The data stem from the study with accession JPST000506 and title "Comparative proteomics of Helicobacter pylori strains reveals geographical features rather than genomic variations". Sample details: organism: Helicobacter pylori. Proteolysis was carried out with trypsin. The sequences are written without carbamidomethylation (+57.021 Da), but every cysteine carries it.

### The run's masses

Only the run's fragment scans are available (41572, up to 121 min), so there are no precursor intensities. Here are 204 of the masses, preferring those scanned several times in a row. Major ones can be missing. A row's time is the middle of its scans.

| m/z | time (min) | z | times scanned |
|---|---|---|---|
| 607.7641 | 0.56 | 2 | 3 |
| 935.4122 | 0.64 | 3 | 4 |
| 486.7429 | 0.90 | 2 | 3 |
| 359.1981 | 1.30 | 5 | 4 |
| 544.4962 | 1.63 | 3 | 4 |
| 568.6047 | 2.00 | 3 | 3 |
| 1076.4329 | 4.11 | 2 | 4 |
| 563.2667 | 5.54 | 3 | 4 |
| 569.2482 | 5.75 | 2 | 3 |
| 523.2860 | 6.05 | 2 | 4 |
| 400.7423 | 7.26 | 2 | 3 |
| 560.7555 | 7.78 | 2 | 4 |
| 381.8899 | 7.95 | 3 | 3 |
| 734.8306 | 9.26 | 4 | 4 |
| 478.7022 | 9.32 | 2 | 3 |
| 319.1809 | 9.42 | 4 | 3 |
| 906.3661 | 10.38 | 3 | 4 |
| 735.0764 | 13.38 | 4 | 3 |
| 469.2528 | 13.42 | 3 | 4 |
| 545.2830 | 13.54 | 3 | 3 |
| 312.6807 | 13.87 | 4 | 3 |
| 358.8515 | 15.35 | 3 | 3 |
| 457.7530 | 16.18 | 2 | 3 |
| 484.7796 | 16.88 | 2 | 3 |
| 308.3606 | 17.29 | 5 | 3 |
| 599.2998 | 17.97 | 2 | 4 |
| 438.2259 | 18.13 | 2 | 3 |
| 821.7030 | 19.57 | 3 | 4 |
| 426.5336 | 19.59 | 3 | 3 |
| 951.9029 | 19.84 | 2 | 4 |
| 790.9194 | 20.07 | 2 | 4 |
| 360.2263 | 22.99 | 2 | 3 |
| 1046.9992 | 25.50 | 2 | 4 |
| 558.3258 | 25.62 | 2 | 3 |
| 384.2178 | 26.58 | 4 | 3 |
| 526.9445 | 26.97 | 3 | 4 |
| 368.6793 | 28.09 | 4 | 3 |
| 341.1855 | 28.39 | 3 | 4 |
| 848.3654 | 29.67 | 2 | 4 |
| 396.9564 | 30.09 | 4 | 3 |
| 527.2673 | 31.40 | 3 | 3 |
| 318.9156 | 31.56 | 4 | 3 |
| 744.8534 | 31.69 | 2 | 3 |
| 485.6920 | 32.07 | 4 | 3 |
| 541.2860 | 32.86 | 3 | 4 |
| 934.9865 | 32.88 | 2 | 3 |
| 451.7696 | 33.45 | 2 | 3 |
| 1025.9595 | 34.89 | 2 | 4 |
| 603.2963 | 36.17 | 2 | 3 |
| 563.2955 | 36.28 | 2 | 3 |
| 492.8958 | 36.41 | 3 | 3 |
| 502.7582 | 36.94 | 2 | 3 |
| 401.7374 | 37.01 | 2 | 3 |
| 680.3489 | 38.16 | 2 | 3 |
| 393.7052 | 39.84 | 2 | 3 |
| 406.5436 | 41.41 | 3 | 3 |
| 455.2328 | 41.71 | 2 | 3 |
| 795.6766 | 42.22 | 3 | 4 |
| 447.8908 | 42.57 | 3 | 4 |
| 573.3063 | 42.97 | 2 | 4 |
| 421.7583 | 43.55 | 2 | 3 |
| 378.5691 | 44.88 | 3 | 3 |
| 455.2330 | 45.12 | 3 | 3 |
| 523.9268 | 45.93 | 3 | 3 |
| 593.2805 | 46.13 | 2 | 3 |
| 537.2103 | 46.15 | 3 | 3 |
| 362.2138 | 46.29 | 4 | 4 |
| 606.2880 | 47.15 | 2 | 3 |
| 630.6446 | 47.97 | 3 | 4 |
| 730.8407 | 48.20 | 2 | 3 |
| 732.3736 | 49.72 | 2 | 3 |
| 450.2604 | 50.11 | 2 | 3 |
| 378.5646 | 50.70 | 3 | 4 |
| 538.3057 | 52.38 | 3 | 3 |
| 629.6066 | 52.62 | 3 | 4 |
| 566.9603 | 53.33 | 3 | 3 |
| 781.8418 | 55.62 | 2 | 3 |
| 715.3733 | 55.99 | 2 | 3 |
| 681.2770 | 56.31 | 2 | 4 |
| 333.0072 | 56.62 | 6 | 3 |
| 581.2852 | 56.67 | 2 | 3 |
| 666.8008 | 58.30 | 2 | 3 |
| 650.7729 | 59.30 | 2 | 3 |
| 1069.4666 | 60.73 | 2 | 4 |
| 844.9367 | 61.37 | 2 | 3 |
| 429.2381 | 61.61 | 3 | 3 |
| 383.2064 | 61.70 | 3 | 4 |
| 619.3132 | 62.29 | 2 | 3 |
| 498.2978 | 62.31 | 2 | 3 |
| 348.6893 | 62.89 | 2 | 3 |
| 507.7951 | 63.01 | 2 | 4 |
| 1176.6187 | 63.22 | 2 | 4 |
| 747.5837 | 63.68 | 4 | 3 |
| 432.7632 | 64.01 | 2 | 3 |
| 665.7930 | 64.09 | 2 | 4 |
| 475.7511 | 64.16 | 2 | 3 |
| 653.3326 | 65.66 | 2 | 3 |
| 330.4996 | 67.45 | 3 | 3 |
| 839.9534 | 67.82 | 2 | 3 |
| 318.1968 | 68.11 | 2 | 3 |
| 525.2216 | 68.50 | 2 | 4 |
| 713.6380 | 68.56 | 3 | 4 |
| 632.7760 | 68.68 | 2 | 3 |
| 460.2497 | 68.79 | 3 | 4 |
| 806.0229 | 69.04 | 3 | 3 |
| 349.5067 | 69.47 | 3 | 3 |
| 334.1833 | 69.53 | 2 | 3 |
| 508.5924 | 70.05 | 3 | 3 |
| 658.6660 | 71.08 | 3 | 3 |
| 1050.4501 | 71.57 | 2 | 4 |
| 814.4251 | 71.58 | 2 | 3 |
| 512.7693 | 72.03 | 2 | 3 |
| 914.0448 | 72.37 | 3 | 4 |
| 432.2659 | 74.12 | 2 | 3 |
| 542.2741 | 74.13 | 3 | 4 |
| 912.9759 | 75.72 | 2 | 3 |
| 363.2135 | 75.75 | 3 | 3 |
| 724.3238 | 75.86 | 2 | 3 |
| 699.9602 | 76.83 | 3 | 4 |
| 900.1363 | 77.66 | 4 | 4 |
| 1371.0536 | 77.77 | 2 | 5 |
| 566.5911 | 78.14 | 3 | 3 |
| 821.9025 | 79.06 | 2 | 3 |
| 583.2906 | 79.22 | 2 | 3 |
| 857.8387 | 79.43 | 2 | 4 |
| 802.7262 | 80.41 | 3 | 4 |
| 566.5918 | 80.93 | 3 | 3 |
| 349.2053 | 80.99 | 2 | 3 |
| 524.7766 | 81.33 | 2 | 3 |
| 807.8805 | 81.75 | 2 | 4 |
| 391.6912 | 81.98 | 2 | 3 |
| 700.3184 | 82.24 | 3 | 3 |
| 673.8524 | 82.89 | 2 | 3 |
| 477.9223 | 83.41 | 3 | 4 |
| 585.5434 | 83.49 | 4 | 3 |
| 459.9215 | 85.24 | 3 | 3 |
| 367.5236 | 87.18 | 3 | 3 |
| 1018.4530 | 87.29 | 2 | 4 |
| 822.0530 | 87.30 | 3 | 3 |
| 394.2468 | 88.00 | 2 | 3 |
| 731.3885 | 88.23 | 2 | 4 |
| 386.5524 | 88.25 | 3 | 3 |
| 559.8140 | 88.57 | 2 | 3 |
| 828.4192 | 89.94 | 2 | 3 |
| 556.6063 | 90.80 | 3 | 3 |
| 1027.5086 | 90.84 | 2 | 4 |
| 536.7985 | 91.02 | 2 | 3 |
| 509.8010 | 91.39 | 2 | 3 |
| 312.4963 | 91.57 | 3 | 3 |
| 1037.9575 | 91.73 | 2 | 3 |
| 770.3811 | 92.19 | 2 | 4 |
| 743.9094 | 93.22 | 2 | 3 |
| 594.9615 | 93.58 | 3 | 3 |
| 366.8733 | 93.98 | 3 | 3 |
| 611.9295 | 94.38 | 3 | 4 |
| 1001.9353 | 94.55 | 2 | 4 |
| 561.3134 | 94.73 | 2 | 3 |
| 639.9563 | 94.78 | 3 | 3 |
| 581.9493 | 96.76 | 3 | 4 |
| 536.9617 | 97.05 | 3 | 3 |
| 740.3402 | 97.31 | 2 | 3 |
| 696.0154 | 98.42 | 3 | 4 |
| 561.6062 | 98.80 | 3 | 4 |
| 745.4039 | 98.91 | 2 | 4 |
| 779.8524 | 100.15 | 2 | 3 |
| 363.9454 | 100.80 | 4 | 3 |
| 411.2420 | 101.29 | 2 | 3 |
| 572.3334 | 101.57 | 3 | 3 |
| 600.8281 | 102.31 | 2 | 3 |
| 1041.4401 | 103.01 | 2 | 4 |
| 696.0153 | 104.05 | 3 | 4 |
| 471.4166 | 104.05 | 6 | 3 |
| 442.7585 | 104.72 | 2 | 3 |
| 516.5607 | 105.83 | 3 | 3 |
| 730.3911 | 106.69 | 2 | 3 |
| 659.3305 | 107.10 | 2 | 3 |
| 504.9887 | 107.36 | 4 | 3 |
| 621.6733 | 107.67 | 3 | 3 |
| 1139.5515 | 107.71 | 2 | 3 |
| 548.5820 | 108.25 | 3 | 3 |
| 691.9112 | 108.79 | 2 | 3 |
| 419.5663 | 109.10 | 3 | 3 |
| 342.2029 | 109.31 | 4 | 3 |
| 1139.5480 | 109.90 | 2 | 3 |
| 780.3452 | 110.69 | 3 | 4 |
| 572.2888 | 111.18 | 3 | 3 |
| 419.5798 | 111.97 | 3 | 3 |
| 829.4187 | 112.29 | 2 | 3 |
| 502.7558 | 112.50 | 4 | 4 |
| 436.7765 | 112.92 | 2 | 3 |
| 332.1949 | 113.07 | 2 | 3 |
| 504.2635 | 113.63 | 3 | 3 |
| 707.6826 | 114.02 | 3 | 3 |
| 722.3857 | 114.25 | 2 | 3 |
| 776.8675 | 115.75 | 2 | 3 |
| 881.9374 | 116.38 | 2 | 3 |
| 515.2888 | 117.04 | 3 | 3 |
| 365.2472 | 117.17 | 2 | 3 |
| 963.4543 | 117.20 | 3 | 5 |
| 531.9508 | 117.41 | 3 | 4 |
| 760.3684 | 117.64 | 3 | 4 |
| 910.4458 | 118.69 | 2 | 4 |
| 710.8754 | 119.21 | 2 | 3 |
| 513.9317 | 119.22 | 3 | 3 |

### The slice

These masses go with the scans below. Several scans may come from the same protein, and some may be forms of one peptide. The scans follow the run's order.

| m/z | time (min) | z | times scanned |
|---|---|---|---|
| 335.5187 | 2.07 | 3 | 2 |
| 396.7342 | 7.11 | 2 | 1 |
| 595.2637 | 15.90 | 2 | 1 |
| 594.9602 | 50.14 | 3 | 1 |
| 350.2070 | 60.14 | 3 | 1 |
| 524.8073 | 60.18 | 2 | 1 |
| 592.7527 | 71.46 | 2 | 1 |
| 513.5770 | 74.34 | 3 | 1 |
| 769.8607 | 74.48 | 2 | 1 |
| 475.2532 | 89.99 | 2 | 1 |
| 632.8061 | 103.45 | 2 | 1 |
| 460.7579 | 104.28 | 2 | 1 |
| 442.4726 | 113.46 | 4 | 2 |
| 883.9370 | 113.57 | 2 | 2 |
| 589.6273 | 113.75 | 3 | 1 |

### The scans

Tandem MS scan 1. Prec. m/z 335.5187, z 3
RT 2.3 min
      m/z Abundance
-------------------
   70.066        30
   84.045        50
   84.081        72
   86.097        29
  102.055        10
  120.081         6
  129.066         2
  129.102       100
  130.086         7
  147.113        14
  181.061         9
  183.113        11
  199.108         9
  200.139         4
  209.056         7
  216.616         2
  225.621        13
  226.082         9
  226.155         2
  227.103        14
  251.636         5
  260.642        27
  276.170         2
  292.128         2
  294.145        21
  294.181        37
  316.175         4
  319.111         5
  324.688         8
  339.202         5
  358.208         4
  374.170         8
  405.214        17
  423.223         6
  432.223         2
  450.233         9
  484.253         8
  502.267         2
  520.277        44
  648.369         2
Fragment ions:
147.113,y1
294.181,y2
423.223,y3
520.277,y4
260.642,y4 2+
648.369,y5
324.688,y5 2+
129.102,y1-H2O
130.086,y1-NH3
276.170,y2-H2O
405.214,y3-H2O
502.267,y4-H2O
251.636,y4-H2O 2+
316.175,y5-NH3 2+
226.082,b2-H2O
102.055,a1
199.108,int PE-CO
226.155,int KP
227.103,int PE
374.170,int PEF
70.066,imm. P
84.045,imm. E-H2O
84.081,imm. K-NH3
86.097,imm. L/I
120.081,imm. F
Rank 1: ENLKPEFK (99%)
Protein: Serine hydroxymethyltransferase (glyA, P56089)

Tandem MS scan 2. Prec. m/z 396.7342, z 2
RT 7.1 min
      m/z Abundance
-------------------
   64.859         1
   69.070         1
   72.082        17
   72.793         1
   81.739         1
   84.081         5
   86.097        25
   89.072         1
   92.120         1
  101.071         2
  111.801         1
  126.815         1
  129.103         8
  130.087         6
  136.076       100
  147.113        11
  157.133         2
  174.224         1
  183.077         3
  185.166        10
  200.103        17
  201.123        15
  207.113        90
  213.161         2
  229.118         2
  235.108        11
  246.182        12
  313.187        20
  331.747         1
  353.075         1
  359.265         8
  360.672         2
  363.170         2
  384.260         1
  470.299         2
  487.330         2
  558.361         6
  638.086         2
Fragment ions:
147.113,y1
246.182,y2
359.265,y3
558.361,y5
235.108,b2
129.103,y1-H2O
130.087,y1-NH3
470.299,y4-NH3
207.113,a2
185.166,int LV-CO
200.103,int AQ
213.161,int LV
313.187,int AQL
72.082,imm. V
84.081,imm. K-NH3
86.097,imm. L/I
101.071,imm. Q
136.076,imm. Y
Rank 1: AYAQLVK (99%)
Protein: Serine hydroxymethyltransferase (glyA, P56089)

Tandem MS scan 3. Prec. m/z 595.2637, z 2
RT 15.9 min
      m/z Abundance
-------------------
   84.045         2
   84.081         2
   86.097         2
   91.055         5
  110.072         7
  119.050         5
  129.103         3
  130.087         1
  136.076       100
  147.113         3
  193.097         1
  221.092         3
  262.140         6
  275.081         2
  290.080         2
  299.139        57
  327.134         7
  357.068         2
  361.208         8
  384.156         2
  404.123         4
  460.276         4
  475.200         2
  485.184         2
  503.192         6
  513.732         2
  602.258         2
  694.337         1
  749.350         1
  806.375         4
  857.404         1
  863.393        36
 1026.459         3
Fragment ions:
147.113,y1
262.140,y2
361.208,y3
460.276,y4
749.350,y6
806.375,y7
863.393,y8
1026.459,y9
513.732,y9 2+
327.134,b2
384.156,b3
129.103,y1-H2O
130.087,y1-NH3
299.139,a2
193.097,int YG-CO
221.092,int YG
275.081,int GGC
290.080,int CE
404.123,int GGCE
84.045,imm. E-H2O
84.081,imm. K-NH3
136.076,imm. Y
Rank 1: YYGGCEVVDK (99%)
Protein: Serine hydroxymethyltransferase (glyA, P56089)

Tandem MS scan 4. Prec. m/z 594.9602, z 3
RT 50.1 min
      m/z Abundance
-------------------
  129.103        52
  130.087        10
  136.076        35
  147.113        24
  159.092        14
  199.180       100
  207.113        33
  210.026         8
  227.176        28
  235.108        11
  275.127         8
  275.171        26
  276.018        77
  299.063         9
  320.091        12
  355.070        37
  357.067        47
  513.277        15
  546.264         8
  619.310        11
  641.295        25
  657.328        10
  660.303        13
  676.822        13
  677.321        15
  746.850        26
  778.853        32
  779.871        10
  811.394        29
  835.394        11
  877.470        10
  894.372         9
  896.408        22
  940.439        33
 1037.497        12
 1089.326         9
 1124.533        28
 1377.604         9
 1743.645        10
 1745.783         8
Fragment ions:
147.113,y1
275.171,y3
513.277,y5
877.470,y9
1037.497,y10
1124.533,y11
619.310,y12 2+
676.822,y13 2+
778.853,y15 2+
835.394,y16 2+
227.176,b2
546.264,b5
129.103,y1-H2O
130.087,y1-NH3
746.850,y15-CH4SO 2+
677.321,b13-H2O 2+
199.180,a2
320.091,int GM[+15.9949]D
Rank 1: ILGM[+15.9949]DLSCGGHLTHGAK (99%)
Protein: Serine hydroxymethyltransferase (glyA, P56089)

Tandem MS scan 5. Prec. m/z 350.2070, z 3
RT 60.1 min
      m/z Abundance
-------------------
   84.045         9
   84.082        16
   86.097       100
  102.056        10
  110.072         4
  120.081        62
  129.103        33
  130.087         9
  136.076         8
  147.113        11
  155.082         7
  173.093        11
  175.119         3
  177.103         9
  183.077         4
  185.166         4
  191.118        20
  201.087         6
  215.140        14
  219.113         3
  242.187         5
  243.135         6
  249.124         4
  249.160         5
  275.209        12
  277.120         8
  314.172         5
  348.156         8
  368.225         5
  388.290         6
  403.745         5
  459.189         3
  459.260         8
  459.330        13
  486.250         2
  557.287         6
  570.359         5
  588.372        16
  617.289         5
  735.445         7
Fragment ions:
147.113,y1
275.209,y2
388.290,y3
459.330,y4
588.372,y5
735.445,y6
368.225,y6 2+
403.745,y7 2+
243.135,b2
314.172,b3
129.103,y1-H2O
130.087,y1-NH3
570.359,y5-H2O
459.260,y8-H2O 2+
215.140,a2
173.093,int EA-CO
183.077,int EA-H2O
191.118,int AF-CO
201.087,int EA
219.113,int AF
242.187,int LK
249.124,int FE-CO
277.120,int FE
348.156,int EAF
84.045,imm. E-H2O
84.082,imm. K-NH3
86.097,imm. L/I
102.056,imm. E
120.081,imm. F
Rank 1: IEAFEALKK (99%)
Protein: 3-phosphoshikimate 1-carboxyvinyltransferase (aroA, A0AAE7P5K7)

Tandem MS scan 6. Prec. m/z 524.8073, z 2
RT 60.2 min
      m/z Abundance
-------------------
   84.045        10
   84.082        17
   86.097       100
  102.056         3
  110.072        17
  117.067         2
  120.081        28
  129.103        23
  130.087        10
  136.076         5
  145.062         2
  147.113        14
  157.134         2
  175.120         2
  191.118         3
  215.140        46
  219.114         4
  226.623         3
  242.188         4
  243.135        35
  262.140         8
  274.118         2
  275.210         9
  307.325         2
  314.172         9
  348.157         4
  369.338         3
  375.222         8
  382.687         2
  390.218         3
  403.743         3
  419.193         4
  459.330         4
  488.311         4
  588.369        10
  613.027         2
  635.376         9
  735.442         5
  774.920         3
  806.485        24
The same neutral mass as scan 5, in a different charge state and at about the same time. The peaks in common include that scan's b2, b3, y1, y2, y4, y5, y6 and y7 2+.
Fragment ions:
147.113,y1
275.210,y2
459.330,y4
588.369,y5
735.442,y6
806.485,y7
403.743,y7 2+
243.135,b2
314.172,b3
129.103,y1-H2O
130.087,y1-NH3
215.140,a2
191.118,int AF-CO
219.114,int AF
242.188,int LK
348.157,int EAF
419.193,int AFEA
84.045,imm. E-H2O
84.082,imm. K-NH3
86.097,imm. L/I
102.056,imm. E
120.081,imm. F
Rank 1: IEAFEALKK (99%)
Protein: 3-phosphoshikimate 1-carboxyvinyltransferase (aroA, A0AAE7P5K7)

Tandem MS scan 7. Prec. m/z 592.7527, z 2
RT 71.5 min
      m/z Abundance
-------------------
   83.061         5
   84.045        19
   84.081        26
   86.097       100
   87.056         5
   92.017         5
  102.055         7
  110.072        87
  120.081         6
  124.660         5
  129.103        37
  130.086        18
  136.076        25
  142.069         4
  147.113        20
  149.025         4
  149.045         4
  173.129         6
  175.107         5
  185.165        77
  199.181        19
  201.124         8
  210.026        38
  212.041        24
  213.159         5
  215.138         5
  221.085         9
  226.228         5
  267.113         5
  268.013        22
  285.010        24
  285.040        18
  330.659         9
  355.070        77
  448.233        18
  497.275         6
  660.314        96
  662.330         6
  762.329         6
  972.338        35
Fragment ions: -
Rank 1: no reliable match

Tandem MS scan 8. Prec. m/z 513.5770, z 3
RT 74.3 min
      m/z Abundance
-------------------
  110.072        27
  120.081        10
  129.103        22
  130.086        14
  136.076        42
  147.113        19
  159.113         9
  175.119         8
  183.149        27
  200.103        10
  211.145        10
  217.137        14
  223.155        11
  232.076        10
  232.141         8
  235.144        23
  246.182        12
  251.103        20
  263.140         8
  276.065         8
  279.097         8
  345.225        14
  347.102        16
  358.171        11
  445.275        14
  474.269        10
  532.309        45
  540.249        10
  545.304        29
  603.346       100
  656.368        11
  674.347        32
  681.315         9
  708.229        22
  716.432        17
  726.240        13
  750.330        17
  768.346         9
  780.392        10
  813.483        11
Fragment ions:
147.113,y1
246.182,y2
445.275,y4
532.309,y5
603.346,y6
716.432,y7
813.483,y8
232.076,b2
347.102,b3
726.240,b6
129.103,y1-H2O
130.086,y1-NH3
708.229,b6-H2O
183.149,int PI-CO
200.103,int AQ
211.145,int PI
251.103,int DY-CO
276.065,int CD
279.097,int DY
358.171,int ASAQ
136.076,imm. Y
Rank 1: ACDYESPIASAQVK (99%)
Protein: 3-phosphoshikimate 1-carboxyvinyltransferase (aroA, A0AAE7P5K7)
Another precursor seems to contribute: MAHNAGVSVEAELGR/3 at m/z 514.26, with y1 175.119, y2 232.141, y3 345.225, y4 474.269, y5 545.304, y6 674.347, b7 681.315, b8 768.346

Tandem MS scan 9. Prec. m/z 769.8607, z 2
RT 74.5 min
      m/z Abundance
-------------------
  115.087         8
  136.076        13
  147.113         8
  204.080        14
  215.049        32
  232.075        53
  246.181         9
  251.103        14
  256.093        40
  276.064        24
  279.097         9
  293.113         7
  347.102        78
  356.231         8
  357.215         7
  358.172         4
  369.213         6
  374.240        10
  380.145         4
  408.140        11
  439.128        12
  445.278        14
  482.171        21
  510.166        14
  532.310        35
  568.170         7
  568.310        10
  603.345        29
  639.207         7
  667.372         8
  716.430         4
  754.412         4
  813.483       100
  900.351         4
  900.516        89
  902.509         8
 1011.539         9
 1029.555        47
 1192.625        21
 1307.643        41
The same neutral mass as scan 8, in a different charge state and at about the same time. Recurring here: that scan's b3, y1, y2, y4, y5, y6, y7 and y8.
Fragment ions:
147.113,y1
246.181,y2
374.240,y3
445.278,y4
532.310,y5
603.345,y6
716.430,y7
813.483,y8
900.516,y9
1029.555,y10
1192.625,y11
1307.643,y12
232.075,b2
347.102,b3
510.166,b4
639.207,b5
356.231,y3-H2O
357.215,y3-NH3
1011.539,y10-H2O
204.080,a2
482.171,a4
251.103,int DY-CO
276.064,int CD
279.097,int DY
293.113,int YE
358.172,int ASAQ
369.213,int SPIA
380.145,int YES
408.140,int DYE
439.128,int CDY
568.170,int CDYE
568.310,int PIASAQ
136.076,imm. Y
Rank 1: ACDYESPIASAQVK (99%)
Protein: 3-phosphoshikimate 1-carboxyvinyltransferase (aroA, A0AAE7P5K7)

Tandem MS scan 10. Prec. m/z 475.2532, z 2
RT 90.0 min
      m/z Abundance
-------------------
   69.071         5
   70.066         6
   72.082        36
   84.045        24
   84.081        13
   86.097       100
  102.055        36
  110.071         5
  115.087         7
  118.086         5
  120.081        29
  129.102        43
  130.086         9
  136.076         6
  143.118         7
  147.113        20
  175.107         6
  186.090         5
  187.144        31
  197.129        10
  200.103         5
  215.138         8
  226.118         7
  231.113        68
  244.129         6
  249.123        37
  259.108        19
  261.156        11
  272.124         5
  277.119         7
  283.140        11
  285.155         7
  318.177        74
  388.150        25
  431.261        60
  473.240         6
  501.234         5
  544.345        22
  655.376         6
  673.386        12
Fragment ions:
147.113,y1
261.156,y2
318.177,y3
431.261,y4
544.345,y5
673.386,y6
277.119,b2
129.102,y1-H2O
130.086,y1-NH3
244.129,y2-NH3
655.376,y6-H2O
259.108,b2-H2O
388.150,b3-H2O
501.234,b4-H2O
102.055,a1
249.123,a2
285.155,int IGN
84.045,imm. E-H2O
84.081,imm. K-NH3
86.097,imm. L/I
120.081,imm. F
Rank 1: EFEIIGNK (99%)
Protein: Serine hydroxymethyltransferase (glyA, P56089)

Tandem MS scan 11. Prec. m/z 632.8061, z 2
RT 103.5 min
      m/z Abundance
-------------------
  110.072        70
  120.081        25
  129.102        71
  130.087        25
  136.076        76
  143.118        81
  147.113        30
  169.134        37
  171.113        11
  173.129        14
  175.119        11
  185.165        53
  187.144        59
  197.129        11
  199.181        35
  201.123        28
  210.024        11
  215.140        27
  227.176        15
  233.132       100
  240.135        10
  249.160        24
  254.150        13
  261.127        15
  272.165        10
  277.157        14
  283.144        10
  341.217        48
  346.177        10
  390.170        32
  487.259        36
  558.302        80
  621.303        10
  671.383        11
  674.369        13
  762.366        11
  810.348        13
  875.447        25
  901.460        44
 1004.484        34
Fragment ions:
147.113,y1
762.366,y7
875.447,y8
1004.484,y9
261.127,b2
390.170,b3
129.102,y1-H2O
130.087,y1-NH3
197.129,b2-CH4SO
233.132,a2
Rank 1: M[+15.9949]IELDINASDK (90%)
Protein: 3-phosphoshikimate 1-carboxyvinyltransferase (aroA, A0AAE7P5K7)

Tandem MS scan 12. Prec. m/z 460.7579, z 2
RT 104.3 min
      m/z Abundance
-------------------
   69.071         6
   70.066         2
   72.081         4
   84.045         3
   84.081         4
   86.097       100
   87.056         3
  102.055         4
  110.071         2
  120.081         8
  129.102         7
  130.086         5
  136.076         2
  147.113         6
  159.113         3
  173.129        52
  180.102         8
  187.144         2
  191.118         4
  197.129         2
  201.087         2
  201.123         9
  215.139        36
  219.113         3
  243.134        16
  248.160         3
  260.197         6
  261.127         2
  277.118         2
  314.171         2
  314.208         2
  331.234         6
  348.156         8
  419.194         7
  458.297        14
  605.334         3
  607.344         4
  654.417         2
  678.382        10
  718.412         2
Against scan 5, the neutral mass is about 128.10 Da lighter. The peaks in common include scan 5's b2, b3 and y1. Shifted by that mass: scan 5's y3 to 260.197 (y2 here), y4 to 331.234 (y3 here), y6 to 607.344 (y5 here).
Fragment ions:
147.113,y1
260.197,y2
331.234,y3
607.344,y5
678.382,y6
243.134,b2
314.171,b3
129.102,y1-H2O
130.086,y1-NH3
314.208,y3-NH3
215.139,a2
191.118,int AF-CO
201.087,int EA
219.113,int AF
277.118,int FE
348.156,int EAF
419.194,int AFEA
84.045,imm. E-H2O
84.081,imm. K-NH3
86.097,imm. L/I
102.055,imm. E
120.081,imm. F
Rank 1: IEAFEALK (99%)
Protein: 3-phosphoshikimate 1-carboxyvinyltransferase (aroA, A0AAE7P5K7)

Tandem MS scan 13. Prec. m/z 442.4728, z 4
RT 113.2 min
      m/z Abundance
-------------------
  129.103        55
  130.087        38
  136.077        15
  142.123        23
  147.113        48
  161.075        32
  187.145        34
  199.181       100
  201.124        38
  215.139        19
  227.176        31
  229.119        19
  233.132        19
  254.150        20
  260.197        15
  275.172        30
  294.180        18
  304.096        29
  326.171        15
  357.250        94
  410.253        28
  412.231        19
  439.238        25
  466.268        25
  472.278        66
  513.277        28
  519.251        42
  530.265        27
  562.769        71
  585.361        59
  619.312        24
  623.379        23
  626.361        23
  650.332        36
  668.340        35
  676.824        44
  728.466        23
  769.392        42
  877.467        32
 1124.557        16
Compared with scan 4, the neutral mass is about 16.00 Da lighter. Shared peaks include scan 4's b2, y1, y3, y5, y9, y12 2+ and y13 2+. Shifted by that mass: that scan's b5 to 530.265.
Fragment ions:
147.113,y1
275.172,y3
412.231,y4
513.277,y5
626.361,y6
877.467,y9
439.238,y9 2+
519.251,y10 2+
562.769,y11 2+
619.312,y12 2+
676.824,y13 2+
227.176,b2
530.265,b5
129.103,y1-H2O
130.087,y1-NH3
201.124,y2-NH3
199.181,a2
187.145,int LT-CO
215.139,int LT
229.119,int DL
304.096,int GMD
Rank 1: ILGMDLSCGGHLTHGAK (99%)
Protein: Serine hydroxymethyltransferase (glyA, P56089)

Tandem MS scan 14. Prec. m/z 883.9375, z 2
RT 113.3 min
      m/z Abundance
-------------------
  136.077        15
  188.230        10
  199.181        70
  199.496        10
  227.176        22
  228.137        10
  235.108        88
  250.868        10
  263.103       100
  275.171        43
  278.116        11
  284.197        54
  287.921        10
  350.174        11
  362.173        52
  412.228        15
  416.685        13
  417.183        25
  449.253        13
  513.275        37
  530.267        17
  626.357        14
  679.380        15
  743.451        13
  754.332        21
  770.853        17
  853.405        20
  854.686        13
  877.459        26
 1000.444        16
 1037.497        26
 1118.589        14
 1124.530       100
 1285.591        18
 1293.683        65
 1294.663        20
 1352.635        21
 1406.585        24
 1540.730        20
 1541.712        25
Same neutral mass as scan 13, in a different charge state and at about the same time. The peaks in common include that scan's b2, b5, y3, y4, y5, y6 and y9.
Fragment ions:
275.171,y3
412.228,y4
513.275,y5
626.357,y6
877.459,y9
1037.497,y10
1124.530,y11
1352.635,y13
1540.730,y15
770.853,y15 2+
227.176,b2
284.197,b3
530.267,b5
199.181,a2
417.183,int LGMD
Rank 1: ILGMDLSCGGHLTHGAK (99%)
Protein: Serine hydroxymethyltransferase (glyA, P56089)

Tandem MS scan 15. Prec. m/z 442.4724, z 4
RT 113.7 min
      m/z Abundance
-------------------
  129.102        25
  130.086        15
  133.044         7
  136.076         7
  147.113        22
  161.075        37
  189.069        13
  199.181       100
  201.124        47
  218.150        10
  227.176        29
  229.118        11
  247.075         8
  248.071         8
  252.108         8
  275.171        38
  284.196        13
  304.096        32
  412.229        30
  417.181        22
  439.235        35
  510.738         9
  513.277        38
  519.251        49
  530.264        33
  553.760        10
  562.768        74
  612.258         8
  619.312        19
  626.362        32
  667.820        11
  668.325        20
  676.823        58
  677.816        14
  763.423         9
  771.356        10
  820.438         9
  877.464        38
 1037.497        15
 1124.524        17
The same neutral mass as scan 14, in a different charge state and at about the same time. Recurring here: scan 14's b5, y3, y4, y5, y6, y9, y10 and y11.
Fragment ions:
147.113,y1
218.150,y2
275.171,y3
412.229,y4
513.277,y5
626.362,y6
763.423,y7
820.438,y8
877.464,y9
439.235,y9 2+
1037.497,y10
519.251,y10 2+
1124.524,y11
562.768,y11 2+
619.312,y12 2+
676.823,y13 2+
227.176,b2
284.196,b3
530.264,b5
129.102,y1-H2O
130.086,y1-NH3
201.124,y2-NH3
510.738,y10-NH3 2+
553.760,y11-H2O 2+
667.820,y13-H2O 2+
199.181,a2
161.075,int GM-CO
189.069,int GM
229.118,int DL
247.075,int MD
248.071,int SC
252.108,int GGH
304.096,int GMD
417.181,int LGMD
133.044,imm. C(cam)
Rank 1: ILGMDLSCGGHLTHGAK (99%)
Protein: Serine hydroxymethyltransferase (glyA, P56089)

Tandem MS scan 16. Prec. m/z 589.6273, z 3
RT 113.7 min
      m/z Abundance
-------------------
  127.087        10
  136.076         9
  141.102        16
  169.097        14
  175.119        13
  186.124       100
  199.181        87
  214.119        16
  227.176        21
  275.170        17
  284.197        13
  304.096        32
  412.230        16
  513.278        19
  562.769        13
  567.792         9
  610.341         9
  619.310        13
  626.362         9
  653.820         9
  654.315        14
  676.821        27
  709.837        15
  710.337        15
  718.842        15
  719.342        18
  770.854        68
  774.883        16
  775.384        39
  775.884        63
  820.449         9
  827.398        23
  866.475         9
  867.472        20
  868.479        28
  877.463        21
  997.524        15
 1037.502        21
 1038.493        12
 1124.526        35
Same neutral mass as scan 14, in a different charge state and at about the same time. The peaks in common include that scan's y3, y4, y5, y6, y9, y10, y11 and y15 2+.
Fragment ions:
275.170,y3
412.230,y4
513.278,y5
626.362,y6
820.449,y8
877.463,y9
1037.502,y10
1124.526,y11
562.769,y11 2+
619.310,y12 2+
676.821,y13 2+
770.854,y15 2+
827.398,y16 2+
227.176,b2
284.197,b3
199.181,a2
304.096,int GMD
Rank 1: ILGMDLSCGGHLTHGAK (99%)
Protein: Serine hydroxymethyltransferase (glyA, P56089)

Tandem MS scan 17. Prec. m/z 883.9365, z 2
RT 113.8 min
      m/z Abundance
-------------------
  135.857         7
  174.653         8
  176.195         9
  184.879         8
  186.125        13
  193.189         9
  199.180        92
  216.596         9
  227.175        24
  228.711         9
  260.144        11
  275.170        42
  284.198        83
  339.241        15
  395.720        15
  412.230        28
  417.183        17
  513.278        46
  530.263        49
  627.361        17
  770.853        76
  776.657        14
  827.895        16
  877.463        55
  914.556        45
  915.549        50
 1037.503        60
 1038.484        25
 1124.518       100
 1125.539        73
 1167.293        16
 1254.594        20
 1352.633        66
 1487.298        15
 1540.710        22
The same neutral mass as scan 16, in a different charge state and at about the same time. Shared peaks include that scan's b3, y3, y4, y5, y9, y10, y11 and y15 2+.
Fragment ions:
275.170,y3
412.230,y4
513.278,y5
877.463,y9
1037.503,y10
1124.518,y11
1352.633,y13
1540.710,y15
770.853,y15 2+
227.175,b2
284.198,b3
530.263,b5
1254.594,b12
199.180,a2
Rank 1: ILGMDLSCGGHLTHGAK (99%)
Protein: Serine hydroxymethyltransferase (glyA, P56089)

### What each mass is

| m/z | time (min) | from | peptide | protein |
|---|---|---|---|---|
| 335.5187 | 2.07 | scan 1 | ENLKPEFK | glyA |
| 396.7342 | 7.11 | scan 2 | AYAQLVK | glyA |
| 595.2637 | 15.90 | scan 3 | YYGGCEVVDK | glyA |
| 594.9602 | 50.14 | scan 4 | ILGM[+15.9949]DLSCGGHLTHGAK | glyA |
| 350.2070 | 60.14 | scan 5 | IEAFEALKK | aroA |
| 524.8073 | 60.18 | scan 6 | IEAFEALKK | aroA |
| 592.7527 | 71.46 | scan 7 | unlabelled | - |
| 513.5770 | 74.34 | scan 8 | ACDYESPIASAQVK | aroA |
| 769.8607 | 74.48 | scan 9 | ACDYESPIASAQVK | aroA |
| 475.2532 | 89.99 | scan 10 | EFEIIGNK | glyA |
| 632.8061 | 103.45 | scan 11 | M[+15.9949]IELDINASDK | aroA |
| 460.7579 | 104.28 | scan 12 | IEAFEALK | aroA |
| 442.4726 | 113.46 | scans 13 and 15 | ILGMDLSCGGHLTHGAK | glyA |
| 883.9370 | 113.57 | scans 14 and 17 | ILGMDLSCGGHLTHGAK | glyA |
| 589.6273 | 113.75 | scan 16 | ILGMDLSCGGHLTHGAK | glyA |

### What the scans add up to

- Scans 1, 2, 3, 4, 10, 13, 14, 15, 16 and 17: 5 peptides of Serine hydroxymethyltransferase (glyA, P56089). These scans cover residues 61-70, 113-129, 273-287 and 373-380 of its 416 residues.
- Scans 5, 6, 8, 9, 11 and 12: 4 peptides of 3-phosphoshikimate 1-carboxyvinyltransferase (aroA, A0AAE7P5K7). These scans cover residues 1-11, 146-159 and 253-261 of its 429 residues.